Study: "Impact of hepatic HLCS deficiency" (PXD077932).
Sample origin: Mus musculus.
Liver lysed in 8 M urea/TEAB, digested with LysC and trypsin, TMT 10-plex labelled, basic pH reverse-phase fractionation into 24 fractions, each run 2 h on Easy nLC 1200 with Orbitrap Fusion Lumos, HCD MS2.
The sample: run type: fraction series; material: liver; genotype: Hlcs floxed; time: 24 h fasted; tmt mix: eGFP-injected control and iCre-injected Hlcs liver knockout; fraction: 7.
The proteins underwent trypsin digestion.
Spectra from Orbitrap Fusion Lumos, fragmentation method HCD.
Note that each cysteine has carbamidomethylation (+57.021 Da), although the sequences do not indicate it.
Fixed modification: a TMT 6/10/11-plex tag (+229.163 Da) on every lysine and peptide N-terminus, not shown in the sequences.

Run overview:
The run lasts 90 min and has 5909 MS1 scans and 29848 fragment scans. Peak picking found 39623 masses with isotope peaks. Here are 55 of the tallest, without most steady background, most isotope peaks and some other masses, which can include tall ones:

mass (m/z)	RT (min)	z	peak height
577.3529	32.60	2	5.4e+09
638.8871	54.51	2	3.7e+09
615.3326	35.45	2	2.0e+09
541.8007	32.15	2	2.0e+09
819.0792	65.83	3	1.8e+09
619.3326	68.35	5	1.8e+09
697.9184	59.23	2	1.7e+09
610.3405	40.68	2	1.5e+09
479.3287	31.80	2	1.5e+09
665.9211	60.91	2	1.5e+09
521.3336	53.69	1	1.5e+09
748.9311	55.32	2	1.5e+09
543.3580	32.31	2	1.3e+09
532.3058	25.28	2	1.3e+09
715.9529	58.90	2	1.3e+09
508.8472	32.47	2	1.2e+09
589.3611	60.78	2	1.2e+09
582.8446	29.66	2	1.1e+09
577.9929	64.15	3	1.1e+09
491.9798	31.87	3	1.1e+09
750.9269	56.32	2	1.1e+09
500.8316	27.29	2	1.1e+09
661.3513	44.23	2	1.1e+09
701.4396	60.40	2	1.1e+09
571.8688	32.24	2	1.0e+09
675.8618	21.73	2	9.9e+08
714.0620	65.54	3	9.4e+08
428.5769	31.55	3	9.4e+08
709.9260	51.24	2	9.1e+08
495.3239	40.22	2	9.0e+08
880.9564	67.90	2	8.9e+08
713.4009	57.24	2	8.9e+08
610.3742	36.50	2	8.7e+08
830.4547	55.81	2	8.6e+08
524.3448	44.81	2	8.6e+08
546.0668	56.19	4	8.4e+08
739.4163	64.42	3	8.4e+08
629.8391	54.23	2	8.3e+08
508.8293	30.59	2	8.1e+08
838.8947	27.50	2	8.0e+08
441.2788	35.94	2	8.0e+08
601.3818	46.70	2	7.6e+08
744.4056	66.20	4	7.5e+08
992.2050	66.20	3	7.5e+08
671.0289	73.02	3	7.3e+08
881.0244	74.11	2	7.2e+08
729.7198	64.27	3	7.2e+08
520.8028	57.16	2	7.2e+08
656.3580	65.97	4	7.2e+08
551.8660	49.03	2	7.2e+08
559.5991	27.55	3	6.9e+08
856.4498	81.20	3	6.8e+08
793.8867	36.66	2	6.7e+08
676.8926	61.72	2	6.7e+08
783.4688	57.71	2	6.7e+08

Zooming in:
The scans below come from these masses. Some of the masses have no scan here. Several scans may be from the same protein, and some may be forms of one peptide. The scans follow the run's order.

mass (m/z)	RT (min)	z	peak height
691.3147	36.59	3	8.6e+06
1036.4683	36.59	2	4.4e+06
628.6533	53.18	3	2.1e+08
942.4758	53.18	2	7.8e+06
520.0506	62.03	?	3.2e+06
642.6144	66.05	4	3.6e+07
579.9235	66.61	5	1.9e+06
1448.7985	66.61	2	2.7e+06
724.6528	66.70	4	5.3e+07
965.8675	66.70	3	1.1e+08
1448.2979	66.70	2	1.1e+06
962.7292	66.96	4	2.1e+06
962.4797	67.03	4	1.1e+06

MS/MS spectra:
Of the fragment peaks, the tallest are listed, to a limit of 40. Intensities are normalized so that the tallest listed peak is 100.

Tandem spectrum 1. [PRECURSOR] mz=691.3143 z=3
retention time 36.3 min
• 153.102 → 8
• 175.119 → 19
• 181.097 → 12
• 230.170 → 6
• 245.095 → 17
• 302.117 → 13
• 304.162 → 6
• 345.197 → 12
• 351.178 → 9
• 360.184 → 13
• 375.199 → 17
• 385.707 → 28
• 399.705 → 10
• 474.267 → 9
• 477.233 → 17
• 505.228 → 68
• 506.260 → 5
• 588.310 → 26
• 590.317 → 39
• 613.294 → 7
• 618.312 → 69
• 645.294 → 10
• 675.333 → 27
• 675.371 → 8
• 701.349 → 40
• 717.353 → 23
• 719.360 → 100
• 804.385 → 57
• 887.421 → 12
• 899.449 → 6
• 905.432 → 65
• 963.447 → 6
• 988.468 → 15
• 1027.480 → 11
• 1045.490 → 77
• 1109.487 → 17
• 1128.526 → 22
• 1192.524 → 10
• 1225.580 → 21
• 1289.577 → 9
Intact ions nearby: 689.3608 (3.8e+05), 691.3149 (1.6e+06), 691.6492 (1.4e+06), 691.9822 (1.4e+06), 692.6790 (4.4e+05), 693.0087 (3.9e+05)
Assigned peaks: 175.119 = y1, 304.162 = y2, 375.199 = y3, 474.267 = y4, 588.310 = y5, 717.353 = y6, 804.385 = y7, 905.432 = y8, 1109.487 = y10, 345.197 = b1, 505.228 = b2, 618.312 = b3, 719.360 = b4, 963.447 = b6, 887.421 = y8-H2O, 988.468 = y9-CH4SO, 1045.490 = y10-CH4SO, 1192.524 = y11-CH4SO, 1289.577 = y12-CH4SO, 701.349 = b4-H2O, 899.449 = b6-CH4SO, 477.233 = a2, 590.317 = a3, 245.095 = internal PM[Oxidation], 302.117 = internal PM[Oxidation]G, 230.170 = tag ion
Rank 1: DCLTPM[Oxidation]GM[Oxidation]TSENVAER
Est. probability: 0.99
Alternative assignments: none close
Source protein: 3-ketoacyl-CoA thiolase A, peroxisomal (Acaa1a, Q921H8)

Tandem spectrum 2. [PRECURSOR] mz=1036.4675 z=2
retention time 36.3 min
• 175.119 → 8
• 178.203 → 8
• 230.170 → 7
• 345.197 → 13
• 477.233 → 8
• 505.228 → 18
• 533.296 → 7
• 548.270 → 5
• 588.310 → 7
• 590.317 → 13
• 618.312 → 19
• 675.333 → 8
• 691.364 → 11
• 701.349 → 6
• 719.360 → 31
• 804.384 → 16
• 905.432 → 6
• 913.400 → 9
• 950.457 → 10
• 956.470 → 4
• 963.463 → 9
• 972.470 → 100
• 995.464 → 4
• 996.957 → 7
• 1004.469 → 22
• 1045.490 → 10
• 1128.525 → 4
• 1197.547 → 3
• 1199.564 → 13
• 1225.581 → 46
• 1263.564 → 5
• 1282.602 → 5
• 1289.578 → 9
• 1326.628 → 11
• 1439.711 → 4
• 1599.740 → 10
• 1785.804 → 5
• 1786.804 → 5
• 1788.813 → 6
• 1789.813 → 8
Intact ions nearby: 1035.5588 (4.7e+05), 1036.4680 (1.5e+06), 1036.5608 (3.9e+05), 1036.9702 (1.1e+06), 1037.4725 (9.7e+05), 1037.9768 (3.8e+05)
The same neutral mass as scan 1, at another charge and at about the same time. The peaks in common include that scan's b1, b2, b3, b4, y1, y5, y7 and y8.
Assigned peaks: 175.119 = y1, 588.310 = y5, 804.384 = y7, 905.432 = y8, 345.197 = b1, 505.228 = b2, 618.312 = b3, 719.360 = b4, 1045.490 = y10-CH4SO, 1289.578 = y12-CH4SO, 701.349 = b4-H2O, 956.470 = b7-CH4SO, 477.233 = a2, 590.317 = a3, 691.364 = a4, 1004.469 = p-CH4SO++, 230.170 = tag ion
Rank 1: DCLTPM[Oxidation]GM[Oxidation]TSENVAER
Est. probability: 0.99
Alternative assignments: none close
Source protein: 3-ketoacyl-CoA thiolase A, peroxisomal (Acaa1a, Q921H8)

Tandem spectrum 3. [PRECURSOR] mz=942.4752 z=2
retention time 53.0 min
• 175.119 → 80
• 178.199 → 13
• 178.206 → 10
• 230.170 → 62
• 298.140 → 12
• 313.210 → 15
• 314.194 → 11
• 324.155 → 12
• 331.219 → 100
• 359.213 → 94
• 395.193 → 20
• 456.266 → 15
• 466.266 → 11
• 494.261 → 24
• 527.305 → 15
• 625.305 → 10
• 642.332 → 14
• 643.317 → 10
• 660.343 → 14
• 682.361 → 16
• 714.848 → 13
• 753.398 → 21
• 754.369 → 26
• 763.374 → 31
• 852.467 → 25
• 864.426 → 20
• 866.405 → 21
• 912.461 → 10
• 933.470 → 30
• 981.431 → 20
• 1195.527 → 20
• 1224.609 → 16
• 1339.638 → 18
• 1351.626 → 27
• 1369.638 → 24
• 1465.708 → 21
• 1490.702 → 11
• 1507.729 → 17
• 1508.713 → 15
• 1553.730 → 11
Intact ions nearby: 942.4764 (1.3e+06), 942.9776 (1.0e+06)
Assigned peaks: 175.119 = y1, 331.219 = y2, 660.343 = y5, 714.848 = y12++, 763.374 = y13++, 359.213 = b1, 456.266 = b2, 682.361 = b4, 753.398 = b5, 852.467 = b6, 1224.609 = b9, 1339.638 = b10, 1553.730 = b12, 313.210 = y2-H2O, 314.194 = y2-NH3, 527.305 = y4-H2O, 642.332 = y5-H2O, 643.317 = y5-NH3, 1507.729 = y13-H2O, 1508.713 = y13-NH3, 754.369 = y13-H2O++, 933.470 = p-H2O++, 298.140 = internal PEA, 324.155 = internal PPE, 395.193 = internal PPEA, 494.261 = internal PPEAV, 230.170 = tag ion
Rank 1: EPPEAVWADDVDRR
Est. probability: 0.99
Alternative assignments: none close
Source protein: Pyruvate kinase PKLR (Pklr, P53657)

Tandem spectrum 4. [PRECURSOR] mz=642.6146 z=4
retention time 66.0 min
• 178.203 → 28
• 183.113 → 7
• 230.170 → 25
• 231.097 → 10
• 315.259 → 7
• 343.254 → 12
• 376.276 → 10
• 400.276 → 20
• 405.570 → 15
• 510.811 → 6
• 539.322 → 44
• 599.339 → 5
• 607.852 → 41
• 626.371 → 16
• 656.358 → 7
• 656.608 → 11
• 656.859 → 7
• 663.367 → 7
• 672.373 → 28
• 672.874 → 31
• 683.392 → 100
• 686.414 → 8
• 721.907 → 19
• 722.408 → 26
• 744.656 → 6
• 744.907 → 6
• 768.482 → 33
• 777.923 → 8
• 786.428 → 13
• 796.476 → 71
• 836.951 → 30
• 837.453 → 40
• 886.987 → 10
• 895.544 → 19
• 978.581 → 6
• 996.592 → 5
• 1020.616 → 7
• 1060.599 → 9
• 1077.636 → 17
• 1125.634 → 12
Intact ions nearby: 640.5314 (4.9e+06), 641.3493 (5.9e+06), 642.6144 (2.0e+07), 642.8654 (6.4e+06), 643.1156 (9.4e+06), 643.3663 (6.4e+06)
Assigned peaks: 376.276 = y1, 1020.616 = y7, 510.811 = y7++, 1077.636 = y8, 539.322 = y8++, 607.852 = y9++, 405.570 = y9+++, 672.373 = y10++, 721.907 = y11++, 786.428 = y12++, 836.951 = y13++, 343.254 = b1, 400.276 = b2, 626.371 = b4, 683.392 = b5, 796.476 = b6, 895.544 = b7, 996.592 = b8, 1125.634 = b9, 686.414 = y4-NH3, 599.339 = y9-NH3++, 663.367 = y10-H2O++, 978.581 = b8-H2O, 315.259 = a1, 768.482 = a6, 231.097 = internal TE, 230.170 = tag ion, 672.874 = y10++ iso1, 722.408 = y11++ iso1, 837.453 = y13++ iso1
Rank 1: IGPEGLVTEVEHGGFLGNRK
Est. probability: 0.99
Alternative assignments: none close
Source protein: Pyruvate kinase PKLR (Pklr, P53657)

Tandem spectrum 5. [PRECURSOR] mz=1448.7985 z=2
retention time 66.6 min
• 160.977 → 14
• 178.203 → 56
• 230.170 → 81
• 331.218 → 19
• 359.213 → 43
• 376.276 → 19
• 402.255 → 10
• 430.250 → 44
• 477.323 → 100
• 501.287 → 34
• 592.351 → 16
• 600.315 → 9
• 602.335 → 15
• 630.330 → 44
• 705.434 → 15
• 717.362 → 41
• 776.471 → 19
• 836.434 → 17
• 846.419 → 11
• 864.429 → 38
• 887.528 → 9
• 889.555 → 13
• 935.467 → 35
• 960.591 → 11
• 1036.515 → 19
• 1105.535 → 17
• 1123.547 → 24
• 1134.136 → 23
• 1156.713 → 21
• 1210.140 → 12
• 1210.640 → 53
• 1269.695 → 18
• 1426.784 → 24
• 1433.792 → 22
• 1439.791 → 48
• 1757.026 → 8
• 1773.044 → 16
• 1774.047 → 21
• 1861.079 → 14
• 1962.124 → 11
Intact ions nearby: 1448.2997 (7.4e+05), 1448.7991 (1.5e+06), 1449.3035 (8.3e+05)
Assigned peaks: 376.276 = y1, 477.323 = y2, 592.351 = y3, 705.434 = y4, 776.471 = y5, 889.555 = y6, 960.591 = y7, 1156.713 = y9, 1773.044 = y14, 359.213 = b1, 430.250 = b2, 501.287 = b3, 630.330 = b4, 717.362 = b5, 864.429 = b6, 935.467 = b7, 1036.515 = b8, 1123.547 = b9, 1210.140 = b21++, 846.419 = b6-H2O, 1105.535 = b9-H2O, 331.218 = a1, 402.255 = a2, 602.335 = a4, 836.434 = a6, 1439.791 = p-NH3++, 230.170 = tag ion, 1210.640 = b21++ iso1, 1774.047 = y14 iso1
Rank 1: EAAESFATSPLSYRPVAIALDTK picked at isotope +1
Est. probability: 0.99
Alternative assignments: none close
Source protein: Pyruvate kinase PKLR (Pklr, P53657)

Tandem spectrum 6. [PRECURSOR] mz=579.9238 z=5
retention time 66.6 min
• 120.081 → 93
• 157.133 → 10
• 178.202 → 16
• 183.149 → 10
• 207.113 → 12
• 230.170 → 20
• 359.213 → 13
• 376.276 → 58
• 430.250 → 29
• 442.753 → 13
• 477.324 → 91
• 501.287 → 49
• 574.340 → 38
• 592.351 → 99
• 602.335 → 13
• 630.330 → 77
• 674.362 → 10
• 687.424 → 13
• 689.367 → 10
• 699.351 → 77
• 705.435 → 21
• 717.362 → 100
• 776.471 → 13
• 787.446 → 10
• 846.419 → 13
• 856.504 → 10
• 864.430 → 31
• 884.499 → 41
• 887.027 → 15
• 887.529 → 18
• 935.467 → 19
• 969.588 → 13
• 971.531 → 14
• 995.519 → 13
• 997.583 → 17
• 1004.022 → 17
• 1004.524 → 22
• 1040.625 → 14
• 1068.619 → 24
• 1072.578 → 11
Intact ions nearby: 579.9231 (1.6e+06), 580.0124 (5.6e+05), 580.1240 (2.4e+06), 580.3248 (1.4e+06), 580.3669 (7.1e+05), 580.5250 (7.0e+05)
Assigned peaks: 376.276 = y1, 477.324 = y2, 592.351 = y3, 705.435 = y4, 776.471 = y5, 887.027 = y14++, 359.213 = b1, 430.250 = b2, 501.287 = b3, 630.330 = b4, 717.362 = b5, 864.430 = b6, 935.467 = b7, 1004.022 = b17++, 574.340 = y3-H2O, 687.424 = y4-H2O, 699.351 = b5-H2O, 846.419 = b6-H2O, 995.519 = b17-NH3++, 602.335 = a4, 689.367 = a5, 120.081 = imm F, 230.170 = tag ion, 887.529 = y14++ iso1, 1004.524 = b17++ iso1
Rank 1: EAAESFATSPLSYRPVAIALDTK
Est. probability: 0.99
Alternative assignments: none close
Source protein: Pyruvate kinase PKLR (Pklr, P53657)

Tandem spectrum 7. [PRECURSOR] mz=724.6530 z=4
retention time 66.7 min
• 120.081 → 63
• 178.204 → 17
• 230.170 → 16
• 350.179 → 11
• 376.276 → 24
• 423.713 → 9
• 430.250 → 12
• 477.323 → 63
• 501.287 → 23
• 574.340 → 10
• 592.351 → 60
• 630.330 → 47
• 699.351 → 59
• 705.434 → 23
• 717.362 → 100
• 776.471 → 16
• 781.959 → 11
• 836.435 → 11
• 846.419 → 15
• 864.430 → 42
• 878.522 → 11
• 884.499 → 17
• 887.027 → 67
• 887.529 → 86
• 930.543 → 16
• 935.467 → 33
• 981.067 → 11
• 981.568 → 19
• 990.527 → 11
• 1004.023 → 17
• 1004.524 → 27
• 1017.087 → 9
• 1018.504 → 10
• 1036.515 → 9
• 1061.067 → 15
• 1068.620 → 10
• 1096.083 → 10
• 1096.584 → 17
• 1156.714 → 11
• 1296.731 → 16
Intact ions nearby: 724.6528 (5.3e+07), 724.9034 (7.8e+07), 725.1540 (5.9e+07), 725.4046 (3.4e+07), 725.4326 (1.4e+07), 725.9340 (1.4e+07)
Same neutral mass as scan 6, in a different charge state and at about the same time. The peaks in common include scan 6's b7, b17++, y1, y2, y3, y4, y5 and y14++.
Assigned peaks: 376.276 = y1, 477.323 = y2, 592.351 = y3, 705.434 = y4, 776.471 = y5, 1156.714 = y9, 781.959 = y12++, 887.027 = y14++, 930.543 = y15++, 981.067 = y16++, 430.250 = b2, 501.287 = b3, 630.330 = b4, 717.362 = b5, 864.430 = b6, 935.467 = b7, 1036.515 = b8, 1004.023 = b17++, 1096.083 = b19++, 574.340 = y3-H2O, 878.522 = y14-NH3++, 699.351 = b5-H2O, 846.419 = b6-H2O, 1018.504 = b8-H2O, 836.435 = a6, 120.081 = imm F, 230.170 = tag ion, 887.529 = y14++ iso1, 981.568 = y16++ iso1, 1004.524 = b17++ iso1, 1096.584 = b19++ iso1
Rank 1: EAAESFATSPLSYRPVAIALDTK
Est. probability: 0.99
Alternative assignments: none close
Source protein: Pyruvate kinase PKLR (Pklr, P53657)

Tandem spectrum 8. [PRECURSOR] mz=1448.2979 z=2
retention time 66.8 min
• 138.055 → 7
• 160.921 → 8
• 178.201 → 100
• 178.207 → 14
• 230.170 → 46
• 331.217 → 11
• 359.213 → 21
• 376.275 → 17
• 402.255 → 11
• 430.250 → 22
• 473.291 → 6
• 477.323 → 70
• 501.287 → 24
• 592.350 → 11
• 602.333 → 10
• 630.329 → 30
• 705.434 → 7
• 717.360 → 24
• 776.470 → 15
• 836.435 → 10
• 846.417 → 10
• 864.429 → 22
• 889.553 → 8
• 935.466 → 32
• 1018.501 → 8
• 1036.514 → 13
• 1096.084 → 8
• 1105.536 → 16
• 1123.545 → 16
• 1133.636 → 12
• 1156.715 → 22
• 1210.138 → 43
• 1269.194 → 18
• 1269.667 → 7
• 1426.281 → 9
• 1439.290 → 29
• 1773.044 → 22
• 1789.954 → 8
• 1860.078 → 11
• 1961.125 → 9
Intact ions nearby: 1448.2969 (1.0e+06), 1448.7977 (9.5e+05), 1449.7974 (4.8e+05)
Same neutral mass as scan 6, at another charge and at about the same time. Recurring here: that scan's b5, b6, b7, y1, y2, y3, y4 and y5.
Assigned peaks: 376.275 = y1, 477.323 = y2, 592.350 = y3, 705.434 = y4, 776.470 = y5, 889.553 = y6, 1156.715 = y9, 1773.044 = y14, 1860.078 = y15, 1961.125 = y16, 1133.636 = y19++, 1269.194 = y22++, 359.213 = b1, 430.250 = b2, 501.287 = b3, 630.329 = b4, 717.360 = b5, 864.429 = b6, 935.466 = b7, 1036.514 = b8, 1123.545 = b9, 1096.084 = b19++, 1210.138 = b21++, 846.417 = b6-H2O, 1018.501 = b8-H2O, 1105.536 = b9-H2O, 331.217 = a1, 402.255 = a2, 473.291 = a3, 602.333 = a4, 836.435 = a6, 1439.290 = p-H2O++, 230.170 = tag ion
Rank 1: EAAESFATSPLSYRPVAIALDTK
Est. probability: 0.99
Alternative assignments: none close
Source protein: Pyruvate kinase PKLR (Pklr, P53657)

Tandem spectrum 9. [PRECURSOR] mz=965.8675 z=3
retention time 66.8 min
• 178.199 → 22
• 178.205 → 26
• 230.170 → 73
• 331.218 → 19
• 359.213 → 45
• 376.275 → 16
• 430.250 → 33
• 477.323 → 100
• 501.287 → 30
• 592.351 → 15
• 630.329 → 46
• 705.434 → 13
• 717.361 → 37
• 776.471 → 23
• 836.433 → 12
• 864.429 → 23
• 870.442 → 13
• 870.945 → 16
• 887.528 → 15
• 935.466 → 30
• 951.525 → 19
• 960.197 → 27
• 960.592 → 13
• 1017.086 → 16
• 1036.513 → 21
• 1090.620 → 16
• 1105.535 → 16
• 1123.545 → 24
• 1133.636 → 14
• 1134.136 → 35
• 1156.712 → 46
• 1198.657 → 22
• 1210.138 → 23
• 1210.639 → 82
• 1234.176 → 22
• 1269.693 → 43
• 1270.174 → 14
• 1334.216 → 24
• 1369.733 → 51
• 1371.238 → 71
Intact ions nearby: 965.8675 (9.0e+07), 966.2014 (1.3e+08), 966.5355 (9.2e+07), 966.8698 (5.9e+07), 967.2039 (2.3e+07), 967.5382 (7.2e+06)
The same neutral mass as scan 8, at another charge and at about the same time. The peaks in common include that scan's b21++, y1, y2, y3, y4, y5, y9 and y19++.
Assigned peaks: 376.275 = y1, 477.323 = y2, 592.351 = y3, 705.434 = y4, 776.471 = y5, 960.592 = y7, 1156.712 = y9, 1133.636 = y19++, 359.213 = b1, 430.250 = b2, 501.287 = b3, 630.329 = b4, 717.361 = b5, 864.429 = b6, 935.466 = b7, 1036.513 = b8, 1123.545 = b9, 870.442 = b14++, 1210.138 = b21++, 1105.535 = b9-H2O, 331.218 = a1, 836.433 = a6, 960.197 = p-NH3+++, 230.170 = tag ion, 870.945 = b14++ iso1, 1134.136 = y19++ iso1
Rank 1: EAAESFATSPLSYRPVAIALDTK
Est. probability: 0.99
Alternative assignments: none close
Source protein: Pyruvate kinase PKLR (Pklr, P53657)

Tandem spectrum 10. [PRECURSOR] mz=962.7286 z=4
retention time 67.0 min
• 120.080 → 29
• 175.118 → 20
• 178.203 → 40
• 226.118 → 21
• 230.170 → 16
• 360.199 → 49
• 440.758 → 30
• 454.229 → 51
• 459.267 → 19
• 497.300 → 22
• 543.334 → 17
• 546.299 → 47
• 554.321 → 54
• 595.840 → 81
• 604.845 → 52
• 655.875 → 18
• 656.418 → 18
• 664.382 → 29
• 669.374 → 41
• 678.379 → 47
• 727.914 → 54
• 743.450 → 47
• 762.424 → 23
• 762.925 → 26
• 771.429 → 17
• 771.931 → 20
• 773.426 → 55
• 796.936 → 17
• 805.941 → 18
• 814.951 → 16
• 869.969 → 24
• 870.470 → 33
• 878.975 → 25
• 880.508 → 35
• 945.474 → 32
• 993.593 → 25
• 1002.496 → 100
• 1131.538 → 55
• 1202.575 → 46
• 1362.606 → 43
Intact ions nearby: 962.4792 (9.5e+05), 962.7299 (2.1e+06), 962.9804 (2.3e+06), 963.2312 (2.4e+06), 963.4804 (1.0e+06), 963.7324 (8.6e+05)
Assigned peaks: 175.118 = y1, 360.199 = y3, 459.267 = y4, 546.299 = y5, 773.426 = y7, 945.474 = y9, 1002.496 = y10, 1131.538 = y11, 1202.575 = y12, 1362.606 = y13, 543.334 = b3, 656.418 = b4, 743.450 = b5, 880.508 = b6, 440.758 = b6++, 993.593 = b7, 497.300 = b7++, 554.321 = b8++, 604.845 = b9++, 678.379 = b10++, 727.914 = b11++, 771.429 = b12++, 814.951 = b13++, 878.975 = b14++, 595.840 = b9-H2O++, 669.374 = b10-H2O++, 762.424 = b12-H2O++, 805.941 = b13-H2O++, 869.969 = b14-H2O++, 226.118 = internal QP, 454.229 = internal PAGLD, 120.080 = imm F, 230.170 = tag ion, 762.925 = b12-H2O++ iso1, 771.931 = b12++ iso1, 870.470 = b14-H2O++ iso1
Rank 1: ALELSHLNTFVSSQPAGLDFQCAEGGDNLSVGQR picked at isotope +1
Est. probability: 0.98
Alternative assignments: none close
Source protein: ATP-binding cassette sub-family C member 3 (Abcc3, B2RX12)

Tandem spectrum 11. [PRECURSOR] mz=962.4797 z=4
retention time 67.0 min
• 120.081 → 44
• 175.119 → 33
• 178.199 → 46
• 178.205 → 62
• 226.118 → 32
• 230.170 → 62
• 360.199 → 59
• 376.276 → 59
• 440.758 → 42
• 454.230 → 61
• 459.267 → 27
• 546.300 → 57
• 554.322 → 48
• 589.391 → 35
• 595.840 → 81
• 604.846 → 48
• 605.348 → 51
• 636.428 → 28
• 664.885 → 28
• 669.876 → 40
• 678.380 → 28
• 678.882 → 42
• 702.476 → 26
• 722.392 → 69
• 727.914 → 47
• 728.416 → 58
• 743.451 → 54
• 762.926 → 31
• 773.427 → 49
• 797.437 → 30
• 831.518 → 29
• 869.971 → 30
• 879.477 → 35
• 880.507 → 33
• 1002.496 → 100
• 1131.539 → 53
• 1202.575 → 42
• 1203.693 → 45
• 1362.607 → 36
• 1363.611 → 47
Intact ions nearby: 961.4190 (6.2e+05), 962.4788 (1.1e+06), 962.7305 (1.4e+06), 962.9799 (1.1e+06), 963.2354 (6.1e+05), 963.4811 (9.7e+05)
Assigned peaks: 175.119 = y1, 360.199 = y3, 459.267 = y4, 546.300 = y5, 773.427 = y7, 1002.496 = y10, 1131.539 = y11, 1202.575 = y12, 1362.607 = y13, 743.451 = b5, 880.507 = b6, 440.758 = b6++, 554.322 = b8++, 604.846 = b9++, 678.380 = b10++, 727.914 = b11++, 595.840 = b9-H2O++, 869.971 = b14-H2O++, 226.118 = internal QP, 454.230 = internal PAGLD, 120.081 = imm F, 230.170 = tag ion, 605.348 = b9++ iso1, 678.882 = b10++ iso1, 728.416 = b11++ iso1, 1363.611 = y13 iso1
Rank 1: ALELSHLNTFVSSQPAGLDFQCAEGGDNLSVGQR
Est. probability: 0.90
Alternative assignments: none close
Source protein: ATP-binding cassette sub-family C member 3 (Abcc3, B2RX12)

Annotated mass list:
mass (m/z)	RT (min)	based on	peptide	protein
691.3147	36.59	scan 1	DCLTPM[Oxidation]GM[Oxidation]TSENVAER	Acaa1a
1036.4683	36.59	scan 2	DCLTPM[Oxidation]GM[Oxidation]TSENVAER	Acaa1a
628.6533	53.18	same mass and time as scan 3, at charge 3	EPPEAVWADDVDRR	Pklr
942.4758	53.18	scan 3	EPPEAVWADDVDRR	Pklr
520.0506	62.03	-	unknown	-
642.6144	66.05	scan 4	IGPEGLVTEVEHGGFLGNRK	Pklr
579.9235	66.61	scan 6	EAAESFATSPLSYRPVAIALDTK	Pklr
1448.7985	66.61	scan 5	EAAESFATSPLSYRPVAIALDTK picked at isotope +1	Pklr
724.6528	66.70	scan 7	EAAESFATSPLSYRPVAIALDTK	Pklr
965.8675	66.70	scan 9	EAAESFATSPLSYRPVAIALDTK	Pklr
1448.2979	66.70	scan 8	EAAESFATSPLSYRPVAIALDTK	Pklr
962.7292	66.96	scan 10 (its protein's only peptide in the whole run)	ALELSHLNTFVSSQPAGLDFQCAEGGDNLSVGQR picked at isotope +1	Abcc3 (rests on one peptide)
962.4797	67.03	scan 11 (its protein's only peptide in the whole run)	ALELSHLNTFVSSQPAGLDFQCAEGGDNLSVGQR	Abcc3 (rests on one peptide)

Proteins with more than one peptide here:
- Scans 3, 4, 5, 6, 7, 8 and 9: 3 peptides of Pyruvate kinase PKLR (Pklr, P53657). These scans cover residues 136-158, 231-250 and 519-532 of its 574 residues.